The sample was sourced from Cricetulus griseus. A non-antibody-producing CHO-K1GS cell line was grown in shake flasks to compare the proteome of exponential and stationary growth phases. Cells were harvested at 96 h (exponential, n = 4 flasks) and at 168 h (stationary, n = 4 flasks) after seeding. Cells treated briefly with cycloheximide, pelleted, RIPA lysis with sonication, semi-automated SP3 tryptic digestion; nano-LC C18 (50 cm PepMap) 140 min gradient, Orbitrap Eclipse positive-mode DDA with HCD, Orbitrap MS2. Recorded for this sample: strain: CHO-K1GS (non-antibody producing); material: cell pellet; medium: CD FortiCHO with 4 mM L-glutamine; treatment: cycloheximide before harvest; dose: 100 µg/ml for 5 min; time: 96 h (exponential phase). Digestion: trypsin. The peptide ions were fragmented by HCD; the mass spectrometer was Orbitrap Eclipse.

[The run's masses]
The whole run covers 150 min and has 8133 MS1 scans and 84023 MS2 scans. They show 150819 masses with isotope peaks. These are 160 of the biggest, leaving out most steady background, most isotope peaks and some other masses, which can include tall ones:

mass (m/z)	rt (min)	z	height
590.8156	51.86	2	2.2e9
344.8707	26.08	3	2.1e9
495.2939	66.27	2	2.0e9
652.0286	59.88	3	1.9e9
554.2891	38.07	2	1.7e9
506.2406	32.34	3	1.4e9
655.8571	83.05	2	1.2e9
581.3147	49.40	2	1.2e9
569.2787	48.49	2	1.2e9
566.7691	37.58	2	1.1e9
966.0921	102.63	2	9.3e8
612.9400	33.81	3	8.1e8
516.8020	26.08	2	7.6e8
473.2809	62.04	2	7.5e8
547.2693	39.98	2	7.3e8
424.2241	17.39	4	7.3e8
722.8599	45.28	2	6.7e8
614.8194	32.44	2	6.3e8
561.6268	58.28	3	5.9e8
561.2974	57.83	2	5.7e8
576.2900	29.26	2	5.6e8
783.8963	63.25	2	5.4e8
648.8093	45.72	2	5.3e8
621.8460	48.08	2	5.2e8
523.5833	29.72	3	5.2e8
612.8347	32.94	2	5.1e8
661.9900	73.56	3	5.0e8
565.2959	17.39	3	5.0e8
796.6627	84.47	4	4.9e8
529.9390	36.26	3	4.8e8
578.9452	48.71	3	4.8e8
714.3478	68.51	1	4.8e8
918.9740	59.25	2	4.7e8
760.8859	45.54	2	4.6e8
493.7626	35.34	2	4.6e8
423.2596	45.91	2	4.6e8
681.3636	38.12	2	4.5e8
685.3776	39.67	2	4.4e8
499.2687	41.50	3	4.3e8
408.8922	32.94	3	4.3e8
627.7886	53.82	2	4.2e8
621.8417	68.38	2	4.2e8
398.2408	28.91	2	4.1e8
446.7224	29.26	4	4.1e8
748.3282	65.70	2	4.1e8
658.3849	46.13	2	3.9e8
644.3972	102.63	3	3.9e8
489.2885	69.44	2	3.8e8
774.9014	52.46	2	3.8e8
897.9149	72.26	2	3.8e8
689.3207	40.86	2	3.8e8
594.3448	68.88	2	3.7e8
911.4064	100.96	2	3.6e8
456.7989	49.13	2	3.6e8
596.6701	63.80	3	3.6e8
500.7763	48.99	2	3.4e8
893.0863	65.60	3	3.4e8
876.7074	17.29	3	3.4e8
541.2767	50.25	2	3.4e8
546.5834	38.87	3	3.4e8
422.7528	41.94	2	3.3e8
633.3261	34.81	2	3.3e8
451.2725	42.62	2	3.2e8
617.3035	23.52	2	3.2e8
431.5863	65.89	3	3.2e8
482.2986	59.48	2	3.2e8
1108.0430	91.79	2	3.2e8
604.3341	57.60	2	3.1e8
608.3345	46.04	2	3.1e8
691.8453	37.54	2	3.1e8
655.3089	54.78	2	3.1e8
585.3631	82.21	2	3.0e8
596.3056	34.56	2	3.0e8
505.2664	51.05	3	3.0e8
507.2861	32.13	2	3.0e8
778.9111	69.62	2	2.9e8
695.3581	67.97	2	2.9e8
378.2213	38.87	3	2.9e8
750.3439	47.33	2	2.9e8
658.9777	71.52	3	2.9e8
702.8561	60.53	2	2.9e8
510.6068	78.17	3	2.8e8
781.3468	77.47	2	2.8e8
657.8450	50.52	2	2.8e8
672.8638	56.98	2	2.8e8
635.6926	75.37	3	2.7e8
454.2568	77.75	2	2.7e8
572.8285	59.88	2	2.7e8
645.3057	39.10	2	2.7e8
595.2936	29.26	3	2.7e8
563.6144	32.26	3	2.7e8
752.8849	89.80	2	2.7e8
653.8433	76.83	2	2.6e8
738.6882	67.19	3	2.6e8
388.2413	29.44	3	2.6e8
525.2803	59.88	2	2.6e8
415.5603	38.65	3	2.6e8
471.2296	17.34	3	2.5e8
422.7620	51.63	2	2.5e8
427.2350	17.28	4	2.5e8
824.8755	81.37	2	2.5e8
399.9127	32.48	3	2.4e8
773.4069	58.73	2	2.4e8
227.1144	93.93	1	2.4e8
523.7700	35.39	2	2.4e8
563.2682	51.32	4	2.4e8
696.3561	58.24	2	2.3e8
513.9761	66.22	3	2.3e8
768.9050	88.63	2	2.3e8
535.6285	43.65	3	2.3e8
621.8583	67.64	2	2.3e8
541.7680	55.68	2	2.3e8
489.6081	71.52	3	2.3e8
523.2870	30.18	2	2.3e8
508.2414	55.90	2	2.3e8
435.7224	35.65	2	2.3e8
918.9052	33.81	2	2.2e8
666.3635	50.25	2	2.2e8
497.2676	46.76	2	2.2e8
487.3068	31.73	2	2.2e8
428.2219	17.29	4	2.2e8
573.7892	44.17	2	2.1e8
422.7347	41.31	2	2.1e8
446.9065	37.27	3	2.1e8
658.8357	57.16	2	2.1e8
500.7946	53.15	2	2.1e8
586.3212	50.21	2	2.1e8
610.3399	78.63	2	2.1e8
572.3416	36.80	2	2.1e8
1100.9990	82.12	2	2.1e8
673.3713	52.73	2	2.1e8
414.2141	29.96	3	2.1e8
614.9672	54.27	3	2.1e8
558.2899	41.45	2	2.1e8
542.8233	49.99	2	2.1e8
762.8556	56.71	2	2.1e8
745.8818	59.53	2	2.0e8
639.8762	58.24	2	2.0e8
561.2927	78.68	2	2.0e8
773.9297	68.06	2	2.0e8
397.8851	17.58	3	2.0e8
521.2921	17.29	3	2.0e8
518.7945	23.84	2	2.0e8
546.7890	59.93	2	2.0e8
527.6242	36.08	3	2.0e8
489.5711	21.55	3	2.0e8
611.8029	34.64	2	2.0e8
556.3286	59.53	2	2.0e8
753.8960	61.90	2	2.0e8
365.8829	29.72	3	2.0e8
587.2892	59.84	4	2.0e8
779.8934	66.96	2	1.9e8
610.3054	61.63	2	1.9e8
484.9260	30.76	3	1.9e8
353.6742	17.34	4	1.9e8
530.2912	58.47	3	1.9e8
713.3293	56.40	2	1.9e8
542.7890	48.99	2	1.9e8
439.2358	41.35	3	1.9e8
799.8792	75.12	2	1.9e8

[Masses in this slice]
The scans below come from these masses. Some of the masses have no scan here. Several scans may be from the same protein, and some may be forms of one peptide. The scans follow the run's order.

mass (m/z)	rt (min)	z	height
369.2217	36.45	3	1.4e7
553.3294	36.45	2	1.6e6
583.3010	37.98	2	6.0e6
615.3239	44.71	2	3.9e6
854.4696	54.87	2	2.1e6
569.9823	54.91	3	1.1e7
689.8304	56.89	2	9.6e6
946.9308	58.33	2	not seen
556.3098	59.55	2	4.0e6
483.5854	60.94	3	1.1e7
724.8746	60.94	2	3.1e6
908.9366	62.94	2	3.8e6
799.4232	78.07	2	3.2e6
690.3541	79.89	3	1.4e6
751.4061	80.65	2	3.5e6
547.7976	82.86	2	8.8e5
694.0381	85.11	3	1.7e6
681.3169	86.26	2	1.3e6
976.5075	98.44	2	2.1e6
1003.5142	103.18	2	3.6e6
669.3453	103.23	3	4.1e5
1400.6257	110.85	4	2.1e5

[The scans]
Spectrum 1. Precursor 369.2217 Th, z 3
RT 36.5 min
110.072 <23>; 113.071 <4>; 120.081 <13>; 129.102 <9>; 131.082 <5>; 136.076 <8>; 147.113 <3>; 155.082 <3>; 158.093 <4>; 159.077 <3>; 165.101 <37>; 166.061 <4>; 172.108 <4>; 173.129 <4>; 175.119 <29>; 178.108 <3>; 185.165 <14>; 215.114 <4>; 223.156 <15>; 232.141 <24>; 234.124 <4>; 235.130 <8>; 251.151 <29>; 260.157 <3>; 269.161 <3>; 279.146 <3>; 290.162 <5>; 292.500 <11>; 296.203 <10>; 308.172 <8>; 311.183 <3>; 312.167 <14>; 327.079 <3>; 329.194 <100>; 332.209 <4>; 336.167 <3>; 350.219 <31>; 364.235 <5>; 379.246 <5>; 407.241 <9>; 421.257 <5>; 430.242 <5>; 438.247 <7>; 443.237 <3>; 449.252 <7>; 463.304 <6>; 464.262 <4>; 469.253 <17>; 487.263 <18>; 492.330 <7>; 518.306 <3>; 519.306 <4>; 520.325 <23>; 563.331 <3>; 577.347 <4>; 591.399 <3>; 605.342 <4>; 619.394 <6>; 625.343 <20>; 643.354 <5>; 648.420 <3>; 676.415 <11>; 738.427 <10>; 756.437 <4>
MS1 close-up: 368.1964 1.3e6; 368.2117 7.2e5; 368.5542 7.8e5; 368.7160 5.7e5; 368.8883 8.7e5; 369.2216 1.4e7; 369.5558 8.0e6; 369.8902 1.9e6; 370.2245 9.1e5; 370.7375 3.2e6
Explained peaks: y_1 +R = 175.119, y_2 +G = 232.141, y_3 +P = 329.194, y_3++ = 165.101, y_4 +T = 430.242, y_5 +G = 487.263, y_7 +GV = 643.354, y_8 +L = 756.437, b_3 +VIH = 350.219, b_4 +L = 463.304, b_5 +G = 520.325, b_6 +V = 619.394, b_7 +G = 676.415, y_1-NH3 = 158.093, y_2-NH3 = 215.114, y_3-H2O = 311.183, y_3-NH3 = 312.167, y_5-H2O = 469.253, y_5-H2O++ = 235.130, y_7-H2O = 625.343, y_8-H2O = 738.427, y_9-H2O++ = 438.247, b_3-H2O = 332.209, a_2 = 185.165, a_5 = 492.330, a_6 = 591.399, a_7 = 648.420, int(GT-CO) = 131.082, int(PG) = 155.082, int(GT) = 159.077, int(IH-CO) = 223.156, int(IH) = 251.151, int(HLG) = 308.172, int(IHL) = 364.235, int(HLGV) = 407.241, int(IHLG) = 421.257, imm H = 110.072
Sequence: VIHLGVGTPGR
ID confidence: very high
Protein: Cms small ribosomal subunit 1 (A0A8C2QHQ1)

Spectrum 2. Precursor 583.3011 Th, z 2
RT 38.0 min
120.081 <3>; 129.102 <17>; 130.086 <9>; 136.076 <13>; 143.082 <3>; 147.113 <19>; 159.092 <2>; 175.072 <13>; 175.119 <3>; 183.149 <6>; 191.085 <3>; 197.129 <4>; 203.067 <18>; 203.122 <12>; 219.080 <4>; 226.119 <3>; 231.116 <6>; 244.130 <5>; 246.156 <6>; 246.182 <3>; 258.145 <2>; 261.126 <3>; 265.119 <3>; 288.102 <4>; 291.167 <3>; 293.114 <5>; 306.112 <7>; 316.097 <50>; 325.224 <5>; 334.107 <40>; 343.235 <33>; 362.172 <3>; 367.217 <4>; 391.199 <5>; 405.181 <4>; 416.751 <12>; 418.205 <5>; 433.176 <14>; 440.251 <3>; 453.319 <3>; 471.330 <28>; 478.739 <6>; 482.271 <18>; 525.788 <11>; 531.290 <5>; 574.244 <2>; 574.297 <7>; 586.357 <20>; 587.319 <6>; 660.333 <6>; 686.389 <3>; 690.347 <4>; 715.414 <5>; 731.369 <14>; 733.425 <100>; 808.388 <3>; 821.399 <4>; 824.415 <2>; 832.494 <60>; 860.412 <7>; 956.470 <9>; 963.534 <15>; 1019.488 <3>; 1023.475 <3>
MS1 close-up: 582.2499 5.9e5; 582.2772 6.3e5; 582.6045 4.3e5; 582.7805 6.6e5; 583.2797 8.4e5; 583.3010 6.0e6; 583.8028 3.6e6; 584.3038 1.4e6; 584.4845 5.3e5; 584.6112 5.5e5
Explained peaks: y_1 +K = 147.113, y_2 +V = 246.182, y_3 +P = 343.235, y_4 +K = 471.330, y_5 +D = 586.357, y_6 +F = 733.425, y_6++ = 367.217, y_7 +V = 832.494, y_7++ = 416.751, y_8 +M = 963.534, y_8++ = 482.271, y_9++ +S = 525.788, b_2 +DS = 203.067, b_3 +M = 334.107, b_4 +V = 433.176, b_9 = 1019.488, y_1-H2O = 129.102, y_1-NH3 = 130.086, y_3-H2O = 325.224, y_4-H2O = 453.319, y_6-H2O = 715.414, b_3-H2O = 316.097, a_2 = 175.072, a_3 = 306.112, a_4 = 405.181, precursor-H2O++ = 574.297, int(SM-CO) = 191.085, int(PV) = 197.129, int(MV-CO) = 203.122, int(SM) = 219.080, int(MV) = 231.116, int(DK) = 244.130, int(VFD) = 362.172, int(FDK) = 391.199, int(DKPV) = 440.251, imm F = 120.081
Sequence: DSMVFDKPVK
ID confidence: very high
Protein: Peroxisomal N(1)-acetyl-spermine/spermidine oxidase (Paox, A0A9J7FTU9)
Likely interfering peptide: AAYEAELGDAR, charge 2, m/z 583.28; its peaks: b_2 = 143.082, y_1 = 175.119, y_2 = 246.156, y_4 = 418.205, y_5 = 531.290, y_6 = 660.333, y_7 = 731.369, y_8 = 860.412, y_9 = 1023.475

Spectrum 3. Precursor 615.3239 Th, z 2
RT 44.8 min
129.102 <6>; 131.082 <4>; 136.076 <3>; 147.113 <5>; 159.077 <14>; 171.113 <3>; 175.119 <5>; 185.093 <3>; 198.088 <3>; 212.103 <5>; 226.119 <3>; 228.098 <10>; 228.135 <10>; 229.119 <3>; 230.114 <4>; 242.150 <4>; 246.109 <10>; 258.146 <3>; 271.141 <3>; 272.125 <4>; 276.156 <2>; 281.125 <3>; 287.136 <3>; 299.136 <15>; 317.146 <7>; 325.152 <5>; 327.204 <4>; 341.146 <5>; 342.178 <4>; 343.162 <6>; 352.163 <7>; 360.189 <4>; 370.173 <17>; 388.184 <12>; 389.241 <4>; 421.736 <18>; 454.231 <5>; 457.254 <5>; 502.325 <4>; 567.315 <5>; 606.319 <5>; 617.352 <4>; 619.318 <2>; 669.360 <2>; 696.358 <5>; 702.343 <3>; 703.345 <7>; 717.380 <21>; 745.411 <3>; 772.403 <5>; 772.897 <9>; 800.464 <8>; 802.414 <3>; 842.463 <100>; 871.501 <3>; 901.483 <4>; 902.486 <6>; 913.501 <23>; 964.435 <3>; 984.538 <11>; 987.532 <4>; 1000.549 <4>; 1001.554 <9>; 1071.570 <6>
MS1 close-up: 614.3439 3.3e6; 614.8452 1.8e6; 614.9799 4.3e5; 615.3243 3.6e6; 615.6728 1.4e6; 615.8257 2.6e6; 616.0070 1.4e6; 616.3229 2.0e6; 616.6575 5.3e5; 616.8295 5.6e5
Explained peaks: y_1 +K = 147.113, y_2 +E = 276.156, y_3 +L = 389.241, y_4 +L = 502.325, y_5 +D = 617.352, y_6 +Q = 745.411, y_7 +P = 842.463, y_7++ = 421.736, y_8 +A = 913.501, y_8++ = 457.254, y_9 +A = 984.538, y_10 +S = 1071.570, b_2 +TG = 159.077, b_3 +S = 246.109, b_4 +A = 317.146, b_5 +A = 388.184, y_1-H2O = 129.102, y_2-H2O = 258.146, b_3-H2O = 228.098, b_4-H2O = 299.136, b_5-H2O = 370.173, a_2 = 131.082, a_5 = 360.189, precursor-H2O++ = 606.319, int(SAA-H2O) = 212.103, int(PQ) = 226.119, int(DL) = 229.119, int(SAA) = 230.114, int(GSAA) = 287.136, int(PQD) = 341.146, int(PQDL) = 454.231, int(PQDLL) = 567.315, int(PQDLLE) = 696.358
Sequence: TGSAAPQDLLEK
ID confidence: very high
Protein: Thimet oligopeptidase (Thop1, A0A9J7JTR1)

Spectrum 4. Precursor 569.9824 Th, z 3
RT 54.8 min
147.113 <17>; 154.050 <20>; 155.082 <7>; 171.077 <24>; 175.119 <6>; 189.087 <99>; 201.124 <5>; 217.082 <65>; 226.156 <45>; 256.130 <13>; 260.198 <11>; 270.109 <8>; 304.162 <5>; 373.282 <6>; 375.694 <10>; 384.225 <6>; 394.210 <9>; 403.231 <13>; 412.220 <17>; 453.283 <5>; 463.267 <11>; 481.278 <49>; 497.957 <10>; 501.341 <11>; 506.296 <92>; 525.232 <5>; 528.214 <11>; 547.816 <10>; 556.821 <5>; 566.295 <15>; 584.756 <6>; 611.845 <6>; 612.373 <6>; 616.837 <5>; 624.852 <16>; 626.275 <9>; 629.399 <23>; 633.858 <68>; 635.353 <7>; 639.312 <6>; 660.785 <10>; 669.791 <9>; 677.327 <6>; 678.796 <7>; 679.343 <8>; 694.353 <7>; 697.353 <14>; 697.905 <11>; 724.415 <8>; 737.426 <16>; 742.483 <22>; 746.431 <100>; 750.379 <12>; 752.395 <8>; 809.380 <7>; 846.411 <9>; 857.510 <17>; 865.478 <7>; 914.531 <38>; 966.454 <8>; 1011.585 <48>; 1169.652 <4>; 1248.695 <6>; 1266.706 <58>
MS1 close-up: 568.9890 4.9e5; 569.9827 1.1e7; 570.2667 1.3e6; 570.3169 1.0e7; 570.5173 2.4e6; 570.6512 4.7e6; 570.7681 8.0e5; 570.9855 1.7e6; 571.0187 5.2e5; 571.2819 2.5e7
Explained peaks: y_1 +K = 147.113, y_2 +I = 260.198, y_3 +L = 373.282, y_4 +Q = 501.341, y_5 +Q = 629.399, y_6 +L = 742.483, y_7 +D = 857.510, y_8 +G = 914.531, y_9 +P = 1011.585, y_9++ = 506.296, y_10++ +T = 556.821, y_11 +G = 1169.652, y_12 +P = 1266.706, y_12++ = 633.858, y_13++ +K = 697.905, y_14++ +P = 746.431, y_14+++ = 497.957, b_2 +SE = 217.082, b_7 = 697.353, b_10 +PGD = 966.454, y_5-NH3 = 612.373, y_10-H2O++ = 547.816, y_12-H2O = 1248.695, y_12-H2O++ = 624.852, y_14-H2O++ = 737.426, b_7-H2O = 679.343, a_2 = 189.087, int(PG) = 155.082, int(PK) = 226.156, int(PGT) = 256.130, int(PGD) = 270.109, int(KPGT) = 384.225, int(PKPGT) = 481.278, int(PGTPGD) = 525.232, int(PGDLQQ) = 639.312
Sequence: SEPKPGTPGDLQQLIK
ID confidence: very high
Protein: Cms small ribosomal subunit 1 (A0A8C2QHQ1)

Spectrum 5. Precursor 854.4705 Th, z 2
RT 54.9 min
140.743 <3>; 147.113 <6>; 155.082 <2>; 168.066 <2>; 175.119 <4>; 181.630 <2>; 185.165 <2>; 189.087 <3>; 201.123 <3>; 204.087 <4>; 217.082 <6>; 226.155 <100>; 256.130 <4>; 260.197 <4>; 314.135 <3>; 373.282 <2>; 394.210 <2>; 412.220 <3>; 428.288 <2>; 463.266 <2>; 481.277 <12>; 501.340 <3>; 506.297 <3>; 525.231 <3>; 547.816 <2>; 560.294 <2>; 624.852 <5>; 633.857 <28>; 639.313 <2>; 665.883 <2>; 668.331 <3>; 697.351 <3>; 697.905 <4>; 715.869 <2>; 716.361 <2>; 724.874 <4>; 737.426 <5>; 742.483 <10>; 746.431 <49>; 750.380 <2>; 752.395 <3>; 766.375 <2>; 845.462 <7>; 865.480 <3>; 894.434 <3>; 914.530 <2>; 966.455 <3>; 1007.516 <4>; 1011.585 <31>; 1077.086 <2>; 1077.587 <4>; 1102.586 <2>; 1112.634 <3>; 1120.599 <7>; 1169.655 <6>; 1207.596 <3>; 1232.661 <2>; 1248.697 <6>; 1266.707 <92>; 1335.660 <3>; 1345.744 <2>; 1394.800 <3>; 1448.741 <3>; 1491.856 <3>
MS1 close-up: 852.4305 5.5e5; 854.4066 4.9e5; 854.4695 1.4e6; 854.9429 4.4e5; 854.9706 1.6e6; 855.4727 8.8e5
Same neutral mass as scan 4, at another charge and at about the same time. The peaks in common include that scan's y_8, y_9, y_9++, y_11, y_12, y_12++, y_13++ and y_14++.
Explained peaks: y_1 +K = 147.113, y_2 +I = 260.197, y_3 +L = 373.282, y_4 +Q = 501.340, y_6 +LQ = 742.483, y_8 +GD = 914.530, y_9 +P = 1011.585, y_9++ = 506.297, y_10 +T = 1112.634, y_11 +G = 1169.655, y_12 +P = 1266.707, y_12++ = 633.857, y_13 +K = 1394.800, y_13++ = 697.905, y_14 +P = 1491.856, y_14++ = 746.431, b_2 +SE = 217.082, b_3 +P = 314.135, b_7 = 697.351, b_10 +PGD = 966.455, b_12 +LQ = 1207.596, b_13 +Q = 1335.660, b_13++ = 668.331, b_14 +L = 1448.741, b_14++ = 724.874, y_10-H2O++ = 547.816, y_12-H2O = 1248.697, y_12-H2O++ = 624.852, y_14-H2O++ = 737.426, b_14-H2O++ = 715.869, b_14-NH3++ = 716.361, a_2 = 189.087, precursor-H2O++ = 845.462, int(PG) = 155.082, int(PK) = 226.155, int(PGT) = 256.130, int(PKPGT) = 481.277, int(PGTPGD) = 525.231, int(PGDLQQ) = 639.313
Sequence: SEPKPGTPGDLQQLIK
ID confidence: very high
Protein: Cms small ribosomal subunit 1 (A0A8C2QHQ1)

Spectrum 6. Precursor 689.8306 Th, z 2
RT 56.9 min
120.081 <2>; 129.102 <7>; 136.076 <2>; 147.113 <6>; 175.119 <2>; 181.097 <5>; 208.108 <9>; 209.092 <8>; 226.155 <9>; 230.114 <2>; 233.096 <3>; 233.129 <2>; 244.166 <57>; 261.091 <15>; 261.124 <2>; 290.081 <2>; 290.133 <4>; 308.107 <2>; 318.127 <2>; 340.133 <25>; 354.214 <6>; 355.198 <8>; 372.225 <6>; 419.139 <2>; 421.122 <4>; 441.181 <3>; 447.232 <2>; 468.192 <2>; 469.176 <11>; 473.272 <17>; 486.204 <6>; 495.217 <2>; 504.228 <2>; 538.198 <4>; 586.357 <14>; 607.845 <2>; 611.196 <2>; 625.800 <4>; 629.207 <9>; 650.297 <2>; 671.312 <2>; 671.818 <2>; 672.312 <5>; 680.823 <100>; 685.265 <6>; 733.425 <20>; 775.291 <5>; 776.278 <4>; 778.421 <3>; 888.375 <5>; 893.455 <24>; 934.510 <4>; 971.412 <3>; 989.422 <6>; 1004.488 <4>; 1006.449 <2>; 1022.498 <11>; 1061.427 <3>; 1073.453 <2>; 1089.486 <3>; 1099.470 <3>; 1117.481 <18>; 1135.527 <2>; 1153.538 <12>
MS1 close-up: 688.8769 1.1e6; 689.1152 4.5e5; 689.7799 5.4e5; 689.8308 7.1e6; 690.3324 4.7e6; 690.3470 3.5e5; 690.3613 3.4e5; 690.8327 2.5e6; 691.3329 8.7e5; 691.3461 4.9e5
Explained peaks: y_1 +K = 147.113, y_2 +P = 244.166, y_3 +Q = 372.225, y_4 +T = 473.272, y_5 +L = 586.357, y_6 +F = 733.425, y_7 +C[+57.0215] = 893.455, y_7++ = 447.232, y_8 +E = 1022.498, y_9 +M = 1153.538, y_10++ +P = 625.800, b_4 = 486.204, y_1-H2O = 129.102, y_2-H2O = 226.155, y_3-H2O = 354.214, y_3-NH3 = 355.198, y_8-H2O = 1004.488, y_9-H2O = 1135.527, b_2-H2O = 208.108, b_2-NH3 = 209.092, b_3-NH3 = 340.133, b_4-H2O = 468.192, b_4-NH3 = 469.176, b_5-NH3 = 629.207, b_6-H2O = 775.291, b_6-NH3 = 776.278, b_7-H2O = 888.375, b_8-H2O = 989.422, b_9-H2O = 1117.481, precursor-H2O++ = 680.823, int(TQ) = 230.114, int(ME-CO) = 233.096, int(ME) = 261.091, int(EC[+57.0215]) = 290.081, int(C[+57.0215]F) = 308.107, int(MEC[+57.0215]) = 421.122, imm F = 120.081
Sequence: QPMEC[+57.0215]FLTQPK
ID confidence: very high
Protein: Cms small ribosomal subunit 1 (A0A8C2QHQ1)

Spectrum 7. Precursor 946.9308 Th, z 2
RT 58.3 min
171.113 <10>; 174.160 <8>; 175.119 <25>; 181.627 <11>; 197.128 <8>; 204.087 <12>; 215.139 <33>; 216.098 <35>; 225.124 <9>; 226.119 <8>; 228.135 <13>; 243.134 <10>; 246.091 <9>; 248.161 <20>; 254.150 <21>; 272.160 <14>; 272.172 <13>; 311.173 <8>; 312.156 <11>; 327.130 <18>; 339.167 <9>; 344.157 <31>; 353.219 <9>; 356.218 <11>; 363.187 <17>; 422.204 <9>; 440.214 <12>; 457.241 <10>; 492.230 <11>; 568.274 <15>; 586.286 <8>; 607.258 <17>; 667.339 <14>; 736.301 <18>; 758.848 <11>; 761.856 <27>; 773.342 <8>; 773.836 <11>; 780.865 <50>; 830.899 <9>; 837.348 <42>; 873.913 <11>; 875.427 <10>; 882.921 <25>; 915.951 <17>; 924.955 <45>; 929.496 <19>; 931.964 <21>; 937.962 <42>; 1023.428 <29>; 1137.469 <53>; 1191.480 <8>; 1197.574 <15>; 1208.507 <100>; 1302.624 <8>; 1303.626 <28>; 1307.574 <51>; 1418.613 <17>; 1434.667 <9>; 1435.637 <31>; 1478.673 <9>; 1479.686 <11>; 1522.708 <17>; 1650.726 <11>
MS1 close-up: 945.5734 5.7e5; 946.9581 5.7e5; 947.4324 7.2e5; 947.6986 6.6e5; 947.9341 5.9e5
Explained peaks: y_2 +TK = 248.161, y_3 +D = 363.187, y_4 +E = 492.230, y_5 +D = 607.258, y_6 +E = 736.301, y_7 +T = 837.348, y_8 +W = 1023.428, y_9 +N = 1137.469, y_10 +A = 1208.507, y_11 +V = 1307.574, y_12 +Q = 1435.637, y_14 +SQ = 1650.726, b_2 +EI = 243.134, b_5 +SQQ = 586.286, y_10-NH3 = 1191.480, y_12-NH3 = 1418.613, y_13-H2O++ = 773.342, y_13-NH3++ = 773.836, b_2-H2O = 225.124, b_3-H2O = 312.156, b_4-H2O = 440.214, b_5-H2O = 568.274, b_6-H2O = 667.339, a_2 = 215.139, int(VA) = 171.113, int(SQ) = 216.098, int(QV) = 228.135, int(SQQ) = 344.157, int(ISQQ) = 457.241
Sequence: EISQQVANWTEDEDTK
ID confidence: very high
Protein: Peroxisomal N(1)-acetyl-spermine/spermidine oxidase (Paox, A0A9J7FTU9)

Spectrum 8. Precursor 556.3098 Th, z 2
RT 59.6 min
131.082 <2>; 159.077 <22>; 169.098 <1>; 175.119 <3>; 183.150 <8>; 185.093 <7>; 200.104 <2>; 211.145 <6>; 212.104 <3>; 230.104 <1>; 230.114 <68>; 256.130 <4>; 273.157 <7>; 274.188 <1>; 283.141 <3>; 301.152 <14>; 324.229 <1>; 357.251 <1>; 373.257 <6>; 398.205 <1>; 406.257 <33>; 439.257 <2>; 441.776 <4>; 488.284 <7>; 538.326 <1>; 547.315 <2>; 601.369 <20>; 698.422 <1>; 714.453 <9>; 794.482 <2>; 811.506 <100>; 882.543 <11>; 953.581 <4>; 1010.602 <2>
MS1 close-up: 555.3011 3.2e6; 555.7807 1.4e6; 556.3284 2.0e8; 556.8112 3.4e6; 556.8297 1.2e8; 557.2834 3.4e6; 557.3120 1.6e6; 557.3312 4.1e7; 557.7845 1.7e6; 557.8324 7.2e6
Explained peaks: y_3 +PLK = 357.251, y_6 +NLN = 698.422, y_7 +L = 811.506, y_7++ = 406.257, y_7-NH3 = 794.482
Sequence: QDGLNLNPLK
ID confidence: low
Other candidates: QTPSPDVVLR (very low)
Protein: Cms small ribosomal subunit 1 (A0A8C2QHQ1), if the peptide is right
Likely interfering peptide: TGAAPIIDVVR, charge 2, m/z 556.33; its peaks: b_2 = 159.077, y_1 = 175.119, b_3 = 230.114, y_2 = 274.188, b_4 = 301.152, y_3 = 373.257, b_5 = 398.205, y_4 = 488.284, y_5 = 601.369, y_6 = 714.453, y_8 = 882.543, y_9 = 953.581, y_10 = 1010.602

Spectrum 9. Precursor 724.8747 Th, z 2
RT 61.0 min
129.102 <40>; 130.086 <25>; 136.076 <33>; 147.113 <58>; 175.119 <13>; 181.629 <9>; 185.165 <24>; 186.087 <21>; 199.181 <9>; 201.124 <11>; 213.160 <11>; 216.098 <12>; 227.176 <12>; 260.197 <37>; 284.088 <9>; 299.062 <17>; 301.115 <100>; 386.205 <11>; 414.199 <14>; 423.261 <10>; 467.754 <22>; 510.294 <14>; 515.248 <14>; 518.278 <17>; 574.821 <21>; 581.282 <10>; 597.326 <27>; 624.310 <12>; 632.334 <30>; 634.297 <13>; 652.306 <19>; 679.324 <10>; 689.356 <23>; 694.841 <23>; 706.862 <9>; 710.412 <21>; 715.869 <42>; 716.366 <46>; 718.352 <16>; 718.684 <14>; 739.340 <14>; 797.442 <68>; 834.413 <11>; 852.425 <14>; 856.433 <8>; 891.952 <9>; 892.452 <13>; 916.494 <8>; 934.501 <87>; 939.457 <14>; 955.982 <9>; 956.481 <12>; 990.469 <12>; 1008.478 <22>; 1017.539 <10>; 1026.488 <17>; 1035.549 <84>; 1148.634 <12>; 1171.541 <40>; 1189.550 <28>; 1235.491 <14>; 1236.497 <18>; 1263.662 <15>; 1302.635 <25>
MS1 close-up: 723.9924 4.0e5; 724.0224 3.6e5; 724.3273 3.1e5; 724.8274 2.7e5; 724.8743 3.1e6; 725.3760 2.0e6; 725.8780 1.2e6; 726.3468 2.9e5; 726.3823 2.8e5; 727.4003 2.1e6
Explained peaks: y_1 +K = 147.113, y_2 +L = 260.197, y_3 +Y = 423.261, y_4 +S = 510.294, y_5 +S = 597.326, y_6 +L = 710.412, y_7 +S = 797.442, y_8 +H = 934.501, y_8++ = 467.754, y_9 +T = 1035.549, y_9++ = 518.278, y_10 +L = 1148.634, y_10++ = 574.821, y_11 +D = 1263.662, y_11++ = 632.334, y_12++ +N = 689.356, b_2 +AN = 186.087, b_3 +D = 301.115, b_4 +L = 414.199, b_5 +T = 515.248, b_6 +H = 652.306, b_7 +S = 739.340, b_8 +L = 852.425, b_9 +S = 939.457, b_10 +S = 1026.488, b_11 +Y = 1189.550, b_12 +L = 1302.635, y_1-H2O = 129.102, y_1-NH3 = 130.086, y_8-H2O = 916.494, y_9-H2O = 1017.539, b_3-NH3 = 284.088, b_6-H2O = 634.297, b_8-H2O = 834.413, b_10-H2O = 1008.478, b_11-H2O = 1171.541, a_4 = 386.205, a_6 = 624.310, precursor-H2O++ = 715.869, precursor-NH3++ = 716.366, int(SL) = 201.124, imm Y = 136.076
Sequence: ANDLTHSLSSYLK
ID confidence: very high
Protein: Cms small ribosomal subunit 1 (A0A8C2QHQ1)

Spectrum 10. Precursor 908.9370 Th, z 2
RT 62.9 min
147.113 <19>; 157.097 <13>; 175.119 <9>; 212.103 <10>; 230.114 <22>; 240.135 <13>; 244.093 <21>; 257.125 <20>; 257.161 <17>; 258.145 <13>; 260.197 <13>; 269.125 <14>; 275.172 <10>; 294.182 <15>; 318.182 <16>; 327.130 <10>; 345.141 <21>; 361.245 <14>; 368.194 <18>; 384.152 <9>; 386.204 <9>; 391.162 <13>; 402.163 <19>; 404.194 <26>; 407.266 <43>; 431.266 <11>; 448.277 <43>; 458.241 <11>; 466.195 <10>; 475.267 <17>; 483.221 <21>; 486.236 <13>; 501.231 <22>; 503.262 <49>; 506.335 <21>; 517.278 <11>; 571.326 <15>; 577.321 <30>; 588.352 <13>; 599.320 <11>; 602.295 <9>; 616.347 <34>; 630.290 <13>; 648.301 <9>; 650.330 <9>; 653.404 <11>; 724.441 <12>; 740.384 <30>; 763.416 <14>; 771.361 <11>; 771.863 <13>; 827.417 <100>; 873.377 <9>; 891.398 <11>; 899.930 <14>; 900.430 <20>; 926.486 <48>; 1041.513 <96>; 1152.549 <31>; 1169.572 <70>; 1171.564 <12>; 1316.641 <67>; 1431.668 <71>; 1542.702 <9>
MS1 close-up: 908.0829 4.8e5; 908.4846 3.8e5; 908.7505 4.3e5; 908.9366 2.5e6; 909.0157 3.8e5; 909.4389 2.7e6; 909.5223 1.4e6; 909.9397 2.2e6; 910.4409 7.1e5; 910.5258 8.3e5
Explained peaks: y_1 +K = 147.113, y_2 +L = 260.197, y_3 +T = 361.245, y_4 +S = 448.277, y_5 +E = 577.321, y_6 +Y = 740.384, y_7 +S = 827.417, y_8 +V = 926.486, y_9 +D = 1041.513, y_10 +Q = 1169.572, y_11 +F = 1316.641, y_12 +D = 1431.668, b_2 +VG = 157.097, b_3 +T = 258.145, b_4 +Q = 386.204, b_5 +D = 501.231, b_6 +F = 648.301, y_10-NH3 = 1152.549, y_13-NH3 = 1542.702, y_13-H2O++ = 771.361, b_3-H2O = 240.135, b_4-H2O = 368.194, b_5-H2O = 483.221, b_6-H2O = 630.290, b_8-H2O = 873.377, precursor-H2O++ = 899.930, precursor-NH3++ = 900.430, int(TQ-H2O) = 212.103, int(TQ) = 230.114, int(QD) = 244.093, int(TQD-H2O) = 327.130, int(TQD) = 345.141, int(QDF) = 391.162, int(GTQD) = 402.163, y_13-H2O++ M+1 = 771.863
Sequence: VGTQDFQDVSYESTLK
ID confidence: very high
Protein: Thimet oligopeptidase (Thop1, A0A9J7JTR1)

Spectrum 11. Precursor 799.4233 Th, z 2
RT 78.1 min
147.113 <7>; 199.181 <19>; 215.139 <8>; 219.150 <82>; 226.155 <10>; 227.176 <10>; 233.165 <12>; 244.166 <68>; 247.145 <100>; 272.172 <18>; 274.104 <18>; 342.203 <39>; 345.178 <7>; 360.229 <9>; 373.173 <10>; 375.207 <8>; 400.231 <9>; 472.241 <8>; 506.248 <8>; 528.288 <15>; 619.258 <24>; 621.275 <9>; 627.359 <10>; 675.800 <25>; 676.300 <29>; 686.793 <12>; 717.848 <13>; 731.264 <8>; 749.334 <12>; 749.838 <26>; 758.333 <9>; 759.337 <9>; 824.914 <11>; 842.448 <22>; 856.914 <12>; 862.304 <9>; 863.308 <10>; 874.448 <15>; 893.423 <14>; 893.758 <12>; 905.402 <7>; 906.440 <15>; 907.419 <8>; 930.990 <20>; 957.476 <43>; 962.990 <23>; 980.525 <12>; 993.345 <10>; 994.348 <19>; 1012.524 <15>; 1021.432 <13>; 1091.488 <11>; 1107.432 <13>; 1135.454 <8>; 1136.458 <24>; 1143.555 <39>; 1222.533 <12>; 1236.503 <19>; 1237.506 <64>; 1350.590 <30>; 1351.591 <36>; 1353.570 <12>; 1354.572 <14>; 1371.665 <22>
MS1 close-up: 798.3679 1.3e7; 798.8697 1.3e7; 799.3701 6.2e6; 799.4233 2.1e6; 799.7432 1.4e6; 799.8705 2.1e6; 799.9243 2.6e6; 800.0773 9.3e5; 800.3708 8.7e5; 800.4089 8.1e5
Explained peaks: y_2 +PR = 272.172, y_3 +Q = 400.231, y_4 +Q = 528.288, y_5 +V = 627.359, y_7 +SQ = 842.448, y_8 +D = 957.476, y_9 +W = 1143.555, y_11 +DL = 1371.665, b_2 +LI = 227.176, b_3 +D = 342.203, a_2 = 199.181
Sequence: LIDLWDSQVQQPR
ID confidence: very high
Protein: Peroxisomal N(1)-acetyl-spermine/spermidine oxidase (Paox, A0A9J7FTU9)

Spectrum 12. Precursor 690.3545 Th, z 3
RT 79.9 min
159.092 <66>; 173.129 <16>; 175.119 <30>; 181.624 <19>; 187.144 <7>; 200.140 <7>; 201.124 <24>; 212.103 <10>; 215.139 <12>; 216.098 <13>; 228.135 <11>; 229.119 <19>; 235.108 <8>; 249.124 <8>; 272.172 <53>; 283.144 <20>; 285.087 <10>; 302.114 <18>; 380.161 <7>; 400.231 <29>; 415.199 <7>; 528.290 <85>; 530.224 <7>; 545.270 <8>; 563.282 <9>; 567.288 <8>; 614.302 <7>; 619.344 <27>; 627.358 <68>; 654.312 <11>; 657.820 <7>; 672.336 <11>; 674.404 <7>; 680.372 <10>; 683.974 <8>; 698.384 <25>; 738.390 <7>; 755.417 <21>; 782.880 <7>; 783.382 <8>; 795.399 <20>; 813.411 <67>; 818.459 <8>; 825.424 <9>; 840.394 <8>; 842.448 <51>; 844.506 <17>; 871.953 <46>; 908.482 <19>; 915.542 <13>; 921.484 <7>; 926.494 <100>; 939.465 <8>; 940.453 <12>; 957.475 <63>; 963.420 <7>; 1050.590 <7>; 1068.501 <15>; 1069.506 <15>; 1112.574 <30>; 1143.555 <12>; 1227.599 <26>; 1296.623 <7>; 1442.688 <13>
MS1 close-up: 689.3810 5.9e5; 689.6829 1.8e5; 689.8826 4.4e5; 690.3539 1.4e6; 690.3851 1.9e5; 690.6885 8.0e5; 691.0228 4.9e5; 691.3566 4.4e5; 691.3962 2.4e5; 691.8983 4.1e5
Compared with scan 11, the neutral mass is about 471.21 Da heavier. The peaks in common include that scan's y_2, y_3, y_4, y_5, y_7, y_8 and y_9. Shifted by that mass: scan 11's b_2 to 698.384 (b_6 here), b_3 to 813.411 (b_7 here).
Explained peaks: y_1 +R = 175.119, y_2 +P = 272.172, y_3 +Q = 400.231, y_4 +Q = 528.290, y_5 +V = 627.358, y_6 +Q = 755.417, y_7 +S = 842.448, y_8 +D = 957.475, y_9 +W = 1143.555, b_6 = 698.384, b_7 +D = 813.411, b_8 +L = 926.494, b_9 +W = 1112.574, b_10 +D = 1227.599, b_10++ = 614.302, b_11++ +S = 657.820, b_12 +Q = 1442.688, y_6-NH3 = 738.390, y_7-NH3 = 825.424, y_8-H2O = 939.465, y_8-NH3 = 940.453, y_9-H2O++ = 563.282, b_5-H2O = 567.288, b_6-H2O = 680.372, b_7-H2O = 795.399, b_8-H2O = 908.482, b_11-H2O = 1296.623, int(QV-CO) = 200.140, int(ID-CO) = 201.124, int(SQ) = 216.098, int(QV) = 228.135, int(ID) = 229.119, int(WD) = 302.114, int(DLW) = 415.199, int(DLWD) = 530.224, imm W = 159.092
Sequence: EADRLIDLWDSQVQQPR
ID confidence: very high
Protein: Peroxisomal N(1)-acetyl-spermine/spermidine oxidase (Paox, A0A9J7FTU9)

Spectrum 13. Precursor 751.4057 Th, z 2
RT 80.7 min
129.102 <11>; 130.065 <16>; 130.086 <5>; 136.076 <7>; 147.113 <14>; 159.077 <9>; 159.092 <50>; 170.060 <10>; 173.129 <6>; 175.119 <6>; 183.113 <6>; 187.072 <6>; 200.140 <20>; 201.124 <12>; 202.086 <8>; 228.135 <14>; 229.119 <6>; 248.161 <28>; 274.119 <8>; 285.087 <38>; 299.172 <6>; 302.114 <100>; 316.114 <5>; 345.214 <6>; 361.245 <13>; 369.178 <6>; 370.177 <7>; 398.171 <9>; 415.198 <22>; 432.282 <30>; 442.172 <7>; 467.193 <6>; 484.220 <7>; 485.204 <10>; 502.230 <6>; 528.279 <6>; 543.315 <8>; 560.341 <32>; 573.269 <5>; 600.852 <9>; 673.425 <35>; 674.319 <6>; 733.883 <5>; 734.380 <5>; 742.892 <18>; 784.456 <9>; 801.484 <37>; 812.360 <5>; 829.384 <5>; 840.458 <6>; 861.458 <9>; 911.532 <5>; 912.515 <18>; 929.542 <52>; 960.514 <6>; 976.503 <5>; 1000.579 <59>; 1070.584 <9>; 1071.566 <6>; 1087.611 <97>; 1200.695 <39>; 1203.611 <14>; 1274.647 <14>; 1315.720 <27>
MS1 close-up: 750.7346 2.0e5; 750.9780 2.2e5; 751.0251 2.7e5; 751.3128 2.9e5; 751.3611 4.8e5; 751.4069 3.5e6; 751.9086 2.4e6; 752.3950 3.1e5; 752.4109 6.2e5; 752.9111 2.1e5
Explained peaks: y_1 +K = 147.113, y_2 +T = 248.161, y_3 +L = 361.245, y_4 +A = 432.282, y_5 +Q = 560.341, y_6 +I = 673.425, y_7 +Q = 801.484, y_8 +Q = 929.542, y_9 +A = 1000.579, y_10 +S = 1087.611, y_11 +L = 1200.695, y_11++ = 600.852, y_12 +D = 1315.720, b_2 +WD = 302.114, b_3 +L = 415.198, b_4 +S = 502.230, b_5 +A = 573.269, b_7 +QQ = 829.384, y_1-H2O = 129.102, y_1-NH3 = 130.086, y_5-NH3 = 543.315, y_7-NH3 = 784.456, y_8-H2O = 911.532, y_8-NH3 = 912.515, y_10-NH3 = 1070.584, b_4-H2O = 484.220, b_7-NH3 = 812.360, a_2 = 274.119, precursor-NH3++ = 742.892, int(SA) = 159.077, int(LS-CO) = 173.129, int(LS-H2O) = 183.113, int(LS) = 201.124, int(DL) = 229.119, imm W = 159.092
Sequence: WDLSAQQIQALTK
ID confidence: very high
Protein: Thimet oligopeptidase (Thop1, A0A9J7JTR1)

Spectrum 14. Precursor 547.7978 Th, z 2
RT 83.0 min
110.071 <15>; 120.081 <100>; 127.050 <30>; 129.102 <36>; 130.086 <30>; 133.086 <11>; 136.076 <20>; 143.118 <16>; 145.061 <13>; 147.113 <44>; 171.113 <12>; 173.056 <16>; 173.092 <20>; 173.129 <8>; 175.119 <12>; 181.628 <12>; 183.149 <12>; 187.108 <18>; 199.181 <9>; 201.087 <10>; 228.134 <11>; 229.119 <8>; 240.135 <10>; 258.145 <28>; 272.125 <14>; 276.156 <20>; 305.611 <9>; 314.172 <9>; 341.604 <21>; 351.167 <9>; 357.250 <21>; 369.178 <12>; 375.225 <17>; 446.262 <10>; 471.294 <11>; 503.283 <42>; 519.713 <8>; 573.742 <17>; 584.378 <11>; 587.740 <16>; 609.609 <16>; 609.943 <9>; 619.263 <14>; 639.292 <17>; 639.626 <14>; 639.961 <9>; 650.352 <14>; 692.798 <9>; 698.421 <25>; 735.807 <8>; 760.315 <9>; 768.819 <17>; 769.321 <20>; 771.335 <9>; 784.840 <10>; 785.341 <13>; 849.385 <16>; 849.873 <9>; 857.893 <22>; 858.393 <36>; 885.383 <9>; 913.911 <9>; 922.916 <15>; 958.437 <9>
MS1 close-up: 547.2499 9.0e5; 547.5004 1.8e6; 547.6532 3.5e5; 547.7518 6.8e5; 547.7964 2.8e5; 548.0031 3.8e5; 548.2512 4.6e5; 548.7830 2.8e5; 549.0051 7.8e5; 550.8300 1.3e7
Explained peaks: y_1 +K = 147.113, y_3 +PL = 357.250, y_4 +N = 471.294, y_5 +L = 584.378, y_6 +N = 698.421, y_1-H2O = 129.102, y_1-NH3 = 130.086
Sequence: [-17.0265]-QDGLNLNPLK
ID confidence: high
Protein: Cms small ribosomal subunit 1 (A0A8C2QHQ1)

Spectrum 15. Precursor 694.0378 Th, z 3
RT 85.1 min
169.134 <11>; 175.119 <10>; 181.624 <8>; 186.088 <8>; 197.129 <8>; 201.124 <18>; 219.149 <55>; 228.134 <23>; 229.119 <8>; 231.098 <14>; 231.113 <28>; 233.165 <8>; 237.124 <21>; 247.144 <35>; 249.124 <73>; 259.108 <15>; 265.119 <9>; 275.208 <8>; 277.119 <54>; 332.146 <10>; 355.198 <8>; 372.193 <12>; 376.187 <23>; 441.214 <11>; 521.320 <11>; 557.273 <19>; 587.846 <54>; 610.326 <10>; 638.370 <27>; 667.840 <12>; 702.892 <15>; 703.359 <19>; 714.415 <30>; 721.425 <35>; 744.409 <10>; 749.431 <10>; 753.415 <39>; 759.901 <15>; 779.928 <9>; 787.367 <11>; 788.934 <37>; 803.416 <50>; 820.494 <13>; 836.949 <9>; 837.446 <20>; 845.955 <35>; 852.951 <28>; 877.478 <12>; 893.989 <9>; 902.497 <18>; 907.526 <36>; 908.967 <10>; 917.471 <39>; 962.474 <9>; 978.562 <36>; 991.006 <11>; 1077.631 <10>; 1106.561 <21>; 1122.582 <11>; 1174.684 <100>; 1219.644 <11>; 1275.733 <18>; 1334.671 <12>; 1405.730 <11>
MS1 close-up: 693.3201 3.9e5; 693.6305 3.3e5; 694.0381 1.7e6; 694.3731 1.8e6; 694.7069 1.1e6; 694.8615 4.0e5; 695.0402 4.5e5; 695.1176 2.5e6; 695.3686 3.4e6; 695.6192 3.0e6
Explained peaks: y_2 +KK = 275.208, y_6 = 721.425, y_7 +V = 820.494, y_8 +S = 907.526, y_9 +A = 978.562, y_10 +V = 1077.631, y_11 +P = 1174.684, y_11++ = 587.846, y_12 +T = 1275.733, y_12++ = 638.370, y_13++ +E = 702.892, y_14++ +T = 753.415, y_15++ +A = 788.934, y_16++ +N = 845.955, y_17++ +L = 902.497, b_2 +EF = 277.119, y_14-H2O++ = 744.409, y_15-H2O++ = 779.928, y_16-H2O++ = 836.949, y_16-NH3++ = 837.446, y_17-NH3++ = 893.989, b_2-H2O = 259.108, b_3-H2O = 372.193, b_5-H2O = 557.273, b_7-H2O = 787.367, a_2 = 249.124, int(PV-CO) = 169.134, int(NA) = 186.088, int(PV) = 197.129, int(LN) = 228.134, int(TE) = 231.098, int(TET) = 332.146, int(PVAS) = 355.198
Sequence: EFLNATETPVASVGEFLKK
ID confidence: very high
Protein: Peroxisomal N(1)-acetyl-spermine/spermidine oxidase (Paox, A0A9J7FTU9)

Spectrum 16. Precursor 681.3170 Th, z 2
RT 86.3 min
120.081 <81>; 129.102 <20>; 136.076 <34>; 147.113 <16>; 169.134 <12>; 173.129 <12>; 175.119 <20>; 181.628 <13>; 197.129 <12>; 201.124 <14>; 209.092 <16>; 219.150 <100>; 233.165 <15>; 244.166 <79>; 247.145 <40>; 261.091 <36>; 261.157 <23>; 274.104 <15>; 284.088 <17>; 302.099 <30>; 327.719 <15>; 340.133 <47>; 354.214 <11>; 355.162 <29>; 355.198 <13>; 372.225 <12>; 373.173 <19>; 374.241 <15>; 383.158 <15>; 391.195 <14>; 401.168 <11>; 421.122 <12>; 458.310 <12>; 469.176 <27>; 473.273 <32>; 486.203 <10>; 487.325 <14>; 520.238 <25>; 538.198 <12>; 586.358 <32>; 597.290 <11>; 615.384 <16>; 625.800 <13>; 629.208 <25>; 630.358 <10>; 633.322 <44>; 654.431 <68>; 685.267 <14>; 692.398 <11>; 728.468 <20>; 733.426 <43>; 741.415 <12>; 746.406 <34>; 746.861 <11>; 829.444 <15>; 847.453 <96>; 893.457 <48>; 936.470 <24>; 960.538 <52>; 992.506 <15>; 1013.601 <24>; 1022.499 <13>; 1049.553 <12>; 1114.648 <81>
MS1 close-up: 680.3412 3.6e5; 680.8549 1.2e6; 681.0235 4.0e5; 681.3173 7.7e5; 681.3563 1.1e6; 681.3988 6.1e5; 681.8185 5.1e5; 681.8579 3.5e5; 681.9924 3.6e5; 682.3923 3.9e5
Relative to scan 6, the neutral mass is about 17.03 Da lighter. Shared peaks include that scan's y_2, y_3, y_4, y_5, y_6, y_7, y_8 and y_10++. Shifted by that mass: scan 6's b_4 to 469.176.
Explained peaks: y_1 +K = 147.113, y_2 +P = 244.166, y_3 +Q = 372.225, y_4 +T = 473.273, y_5 +L = 586.358, y_6 +F = 733.426, y_7 +C[+57.0215] = 893.457, y_8 +E = 1022.499, y_10++ +PM = 625.800, b_2 +[-17.0265]-QP = 209.092, b_3 +M = 340.133, b_4 +E = 469.176, b_5 +C[+57.0215] = 629.208, y_1-H2O = 129.102, y_3-H2O = 354.214, y_3-NH3 = 355.198, int(MEC[+57.0215]) = 421.122, imm F = 120.081
Sequence: [-17.0265]-QPMEC[+57.0215]FLTQPK
ID confidence: very high
Protein: Cms small ribosomal subunit 1 (A0A8C2QHQ1)
Likely interfering peptide: FVTGDIIQIINK, charge 2, m/z 680.90; its peaks: b_2 = 247.145, y_2 = 261.157, y_3 = 374.241, y_4 = 487.325, b_5 = 520.238, y_5 = 615.384, b_6 = 633.322, y_6 = 728.468, b_7 = 746.406, y_9 = 1013.601, y_10 = 1114.648

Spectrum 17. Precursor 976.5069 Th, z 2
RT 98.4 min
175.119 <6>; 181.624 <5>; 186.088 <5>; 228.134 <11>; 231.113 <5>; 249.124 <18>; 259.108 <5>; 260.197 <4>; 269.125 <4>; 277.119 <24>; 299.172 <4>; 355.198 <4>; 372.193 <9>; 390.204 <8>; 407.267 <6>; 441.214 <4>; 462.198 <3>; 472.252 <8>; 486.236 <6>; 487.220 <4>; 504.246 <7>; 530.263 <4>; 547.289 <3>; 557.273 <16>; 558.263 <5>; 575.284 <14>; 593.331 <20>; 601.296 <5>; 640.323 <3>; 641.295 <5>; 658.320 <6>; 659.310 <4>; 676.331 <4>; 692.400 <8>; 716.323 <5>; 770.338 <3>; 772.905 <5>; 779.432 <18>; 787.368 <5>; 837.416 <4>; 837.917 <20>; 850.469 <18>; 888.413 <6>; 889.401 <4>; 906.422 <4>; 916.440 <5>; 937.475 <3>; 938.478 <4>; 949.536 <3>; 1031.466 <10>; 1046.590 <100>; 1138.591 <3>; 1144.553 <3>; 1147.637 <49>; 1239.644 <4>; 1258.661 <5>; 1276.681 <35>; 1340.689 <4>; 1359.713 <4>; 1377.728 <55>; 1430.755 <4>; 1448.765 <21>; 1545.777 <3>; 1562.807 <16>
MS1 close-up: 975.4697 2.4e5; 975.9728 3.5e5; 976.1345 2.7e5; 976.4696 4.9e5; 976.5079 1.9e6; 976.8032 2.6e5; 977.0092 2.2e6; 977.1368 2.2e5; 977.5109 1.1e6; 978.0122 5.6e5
Against scan 15, this peptide measures about 128.09 Da lighter. Shared peaks include that scan's b_2. Moved by the same mass: that scan's y_6 to 593.331 (y_5 here), y_7 to 692.400 (y_6 here), y_8 to 779.432 (y_7 here), y_9 to 850.469 (y_8 here), y_10 to 949.536 (y_9 here).
Explained peaks: y_2 +LK = 260.197, y_3 +F = 407.267, y_5 +GE = 593.331, y_6 +V = 692.400, y_7 +S = 779.432, y_8 +A = 850.469, y_9 +V = 949.536, y_10 +P = 1046.590, y_11 +T = 1147.637, y_12 +E = 1276.681, y_13 +T = 1377.728, y_14 +A = 1448.765, y_15 +N = 1562.807, b_2 +EF = 277.119, b_3 +L = 390.204, b_4 +N = 504.246, b_5 +A = 575.284, b_6 +T = 676.331, b_8 +ET = 906.422, y_12-H2O = 1258.661, y_13-H2O = 1359.713, y_14-H2O = 1430.755, y_15-NH3 = 1545.777, y_15-H2O++ = 772.905, b_2-H2O = 259.108, b_3-H2O = 372.193, b_4-H2O = 486.236, b_4-NH3 = 487.220, b_5-H2O = 557.273, b_5-NH3 = 558.263, b_6-H2O = 658.320, b_6-NH3 = 659.310, b_7-H2O = 787.368, b_8-H2O = 888.413, b_8-NH3 = 889.401, a_2 = 249.124, a_5 = 547.289, int(NA) = 186.088, int(LN) = 228.134, int(LNA) = 299.172, int(PVAS) = 355.198
Sequence: EFLNATETPVASVGEFLK
ID confidence: very high
Protein: Peroxisomal N(1)-acetyl-spermine/spermidine oxidase (Paox, A0A9J7FTU9)

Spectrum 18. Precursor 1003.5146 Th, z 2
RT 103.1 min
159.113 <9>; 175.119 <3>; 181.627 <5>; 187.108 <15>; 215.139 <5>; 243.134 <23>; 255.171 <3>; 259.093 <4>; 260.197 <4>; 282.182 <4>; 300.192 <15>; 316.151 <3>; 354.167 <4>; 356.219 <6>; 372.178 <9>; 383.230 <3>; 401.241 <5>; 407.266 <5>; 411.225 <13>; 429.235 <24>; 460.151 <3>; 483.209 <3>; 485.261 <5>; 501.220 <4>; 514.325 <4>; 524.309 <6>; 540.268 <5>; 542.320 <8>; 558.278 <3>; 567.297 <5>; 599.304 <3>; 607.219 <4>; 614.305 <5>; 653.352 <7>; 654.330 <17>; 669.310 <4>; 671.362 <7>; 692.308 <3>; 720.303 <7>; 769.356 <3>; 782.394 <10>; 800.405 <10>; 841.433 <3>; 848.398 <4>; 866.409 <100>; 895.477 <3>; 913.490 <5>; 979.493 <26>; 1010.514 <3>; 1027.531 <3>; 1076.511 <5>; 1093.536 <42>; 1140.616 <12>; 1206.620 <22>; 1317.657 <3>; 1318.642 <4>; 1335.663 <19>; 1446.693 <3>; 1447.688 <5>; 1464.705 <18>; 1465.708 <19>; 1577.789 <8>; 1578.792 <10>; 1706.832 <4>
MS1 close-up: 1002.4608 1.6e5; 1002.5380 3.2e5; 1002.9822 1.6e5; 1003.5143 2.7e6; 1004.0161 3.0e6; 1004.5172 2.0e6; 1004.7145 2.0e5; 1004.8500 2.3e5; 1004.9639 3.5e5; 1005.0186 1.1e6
Explained peaks: y_2 +LK = 260.197, y_3 +F = 407.266, y_4 +C[+57.0215] = 567.297, y_5 +S = 654.330, y_6 +D = 769.356, y_7 +P = 866.409, y_8 +L = 979.493, y_9 +N = 1093.536, y_10 +L = 1206.620, y_11 +E = 1335.663, y_12 +E = 1464.705, y_13 +L = 1577.789, y_14 +E = 1706.832, b_2 +SV = 187.108, b_3 +I = 300.192, b_4 +E = 429.235, b_5 +L = 542.320, b_6 +E = 671.362, b_7 +E = 800.405, b_8 +L = 913.490, b_9 +N = 1027.531, b_10 +L = 1140.616, y_7-H2O = 848.398, y_9-NH3 = 1076.511, y_11-H2O = 1317.657, y_11-NH3 = 1318.642, y_12-H2O = 1446.693, y_12-NH3 = 1447.688, b_3-H2O = 282.182, b_4-H2O = 411.225, b_5-H2O = 524.309, b_6-H2O = 653.352, b_7-H2O = 782.394, b_8-H2O = 895.477, b_9-NH3 = 1010.514, a_2 = 159.113, a_4 = 401.241, a_5 = 514.325, int(IE-CO) = 215.139, int(IE) = 243.134, int(EE) = 259.093, int(ELE-H2O) = 354.167, int(IEL) = 356.219, int(ELE) = 372.178, int(PDSC[+57.0215]) = 460.151, int(IELE) = 485.261, int(ELEE) = 501.220, int(PDSC[+57.0215]F) = 607.219, int(PDSC[+57.0215]FL) = 720.303, y_12 M+1 = 1465.708, y_13 M+1 = 1578.792
Sequence: SVIELEELNLPDSC[+57.0215]FLK
ID confidence: very high
Protein: Cms small ribosomal subunit 1 (A0A8C2QHQ1)

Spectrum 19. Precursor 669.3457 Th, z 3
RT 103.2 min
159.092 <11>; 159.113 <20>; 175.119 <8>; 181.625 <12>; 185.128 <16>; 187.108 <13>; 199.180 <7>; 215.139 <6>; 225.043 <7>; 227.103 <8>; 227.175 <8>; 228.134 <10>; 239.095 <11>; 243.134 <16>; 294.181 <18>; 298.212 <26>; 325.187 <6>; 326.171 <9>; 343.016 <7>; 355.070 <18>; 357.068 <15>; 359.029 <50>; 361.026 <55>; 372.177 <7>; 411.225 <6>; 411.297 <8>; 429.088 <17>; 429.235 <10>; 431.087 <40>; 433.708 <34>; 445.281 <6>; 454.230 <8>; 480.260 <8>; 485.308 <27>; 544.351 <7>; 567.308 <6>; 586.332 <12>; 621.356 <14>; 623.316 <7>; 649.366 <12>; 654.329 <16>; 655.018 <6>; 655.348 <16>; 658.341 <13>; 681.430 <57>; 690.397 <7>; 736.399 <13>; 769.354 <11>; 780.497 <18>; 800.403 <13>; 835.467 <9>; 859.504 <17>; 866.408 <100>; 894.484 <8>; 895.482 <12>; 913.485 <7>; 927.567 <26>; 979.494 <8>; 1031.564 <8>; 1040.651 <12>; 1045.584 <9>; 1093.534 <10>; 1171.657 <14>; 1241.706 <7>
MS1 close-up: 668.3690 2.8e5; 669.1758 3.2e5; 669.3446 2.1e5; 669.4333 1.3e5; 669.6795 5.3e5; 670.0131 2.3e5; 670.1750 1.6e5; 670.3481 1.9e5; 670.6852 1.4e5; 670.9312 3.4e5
Same neutral mass as scan 18, at another charge and at about the same time. Recurring here: that scan's b_4, b_7, b_8, y_5, y_6, y_7, y_8 and y_9.
Explained peaks: y_5 = 654.329, y_6 +D = 769.354, y_7 +P = 866.408, y_7++ = 433.708, y_8 +L = 979.494, y_9 +N = 1093.534, b_2 +SV = 187.108, b_4 +IE = 429.235, b_7 +LEE = 800.403, b_8 +L = 913.485, b_4-H2O = 411.225, b_8-H2O = 895.482, a_2 = 159.113, int(NLP) = 325.187, int(LPD) = 326.171, int(ELE) = 372.177
Sequence: SVIELEELNLPDSC[+57.0215]FLK
ID confidence: very high
Protein: Cms small ribosomal subunit 1 (A0A8C2QHQ1)
Likely interfering peptide: GHDITVLVPEVSLLLGESK, charge 3, m/z 669.38; its peaks: b_6 = 623.316, b_7 = 736.399, b_8 = 835.467, y_11 = 1171.657

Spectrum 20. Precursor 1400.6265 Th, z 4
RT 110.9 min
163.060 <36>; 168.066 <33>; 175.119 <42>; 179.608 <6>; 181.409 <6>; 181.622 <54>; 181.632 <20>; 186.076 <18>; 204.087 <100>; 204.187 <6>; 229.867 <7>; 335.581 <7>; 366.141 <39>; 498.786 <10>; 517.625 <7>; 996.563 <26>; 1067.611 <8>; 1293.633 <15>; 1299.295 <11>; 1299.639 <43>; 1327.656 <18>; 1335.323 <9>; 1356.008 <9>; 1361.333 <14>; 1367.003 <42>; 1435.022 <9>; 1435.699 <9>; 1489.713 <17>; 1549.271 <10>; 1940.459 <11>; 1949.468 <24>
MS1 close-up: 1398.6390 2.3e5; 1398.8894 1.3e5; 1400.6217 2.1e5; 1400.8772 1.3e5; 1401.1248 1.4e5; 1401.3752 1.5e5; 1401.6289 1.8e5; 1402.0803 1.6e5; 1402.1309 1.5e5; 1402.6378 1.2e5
Explained peaks: no assignments
Sequence: unassigned

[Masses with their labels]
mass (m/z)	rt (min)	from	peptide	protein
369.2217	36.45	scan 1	VIHLGVGTPGR	Cms small ribosomal subunit 1 (A0A8C2QHQ1)
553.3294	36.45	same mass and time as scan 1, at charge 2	VIHLGVGTPGR	Cms small ribosomal subunit 1 (A0A8C2QHQ1)
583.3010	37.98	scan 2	DSMVFDKPVK	Paox
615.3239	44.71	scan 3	TGSAAPQDLLEK	Thop1
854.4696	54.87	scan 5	SEPKPGTPGDLQQLIK	Cms small ribosomal subunit 1 (A0A8C2QHQ1)
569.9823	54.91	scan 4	SEPKPGTPGDLQQLIK	Cms small ribosomal subunit 1 (A0A8C2QHQ1)
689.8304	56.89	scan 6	QPMEC[+57.0215]FLTQPK	Cms small ribosomal subunit 1 (A0A8C2QHQ1)
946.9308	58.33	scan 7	EISQQVANWTEDEDTK	Paox
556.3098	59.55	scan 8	QDGLNLNPLK (only a guess)	Cms small ribosomal subunit 1 (A0A8C2QHQ1), if the peptide is right
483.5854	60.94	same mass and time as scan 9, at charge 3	ANDLTHSLSSYLK	Cms small ribosomal subunit 1 (A0A8C2QHQ1)
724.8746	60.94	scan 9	ANDLTHSLSSYLK	Cms small ribosomal subunit 1 (A0A8C2QHQ1)
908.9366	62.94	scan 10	VGTQDFQDVSYESTLK	Thop1
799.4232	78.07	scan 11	LIDLWDSQVQQPR	Paox
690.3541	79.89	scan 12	EADRLIDLWDSQVQQPR	Paox
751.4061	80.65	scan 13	WDLSAQQIQALTK	Thop1
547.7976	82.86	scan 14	[-17.0265]-QDGLNLNPLK	Cms small ribosomal subunit 1 (A0A8C2QHQ1)
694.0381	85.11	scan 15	EFLNATETPVASVGEFLKK	Paox
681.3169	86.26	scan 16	[-17.0265]-QPMEC[+57.0215]FLTQPK	Cms small ribosomal subunit 1 (A0A8C2QHQ1)
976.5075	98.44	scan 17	EFLNATETPVASVGEFLK	Paox
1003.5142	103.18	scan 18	SVIELEELNLPDSC[+57.0215]FLK	Cms small ribosomal subunit 1 (A0A8C2QHQ1)
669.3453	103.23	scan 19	SVIELEELNLPDSC[+57.0215]FLK	Cms small ribosomal subunit 1 (A0A8C2QHQ1)
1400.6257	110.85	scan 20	unknown	-

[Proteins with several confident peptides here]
- Scans 1, 4, 5, 6, 9, 14, 16, 18 and 19: 6 peptides of Cms small ribosomal subunit 1 (A0A8C2QHQ1). These scans cover residues 50-60, 84-99, 107-136, 204-214 and 221-230 of its 278 residues. Scan 8 may belong here too.
- Scans 2, 7, 11, 12, 15 and 17: 6 peptides of Peroxisomal N(1)-acetyl-spermine/spermidine oxidase (Paox, A0A9J7FTU9). These scans cover residues 135-169, 231-240 and 484-500 of its 503 residues.
- Scans 3, 10 and 13: 3 peptides of Thimet oligopeptidase (Thop1, A0A9J7JTR1). These scans cover residues 26-38, 51-66 and 539-550 of its 699 residues.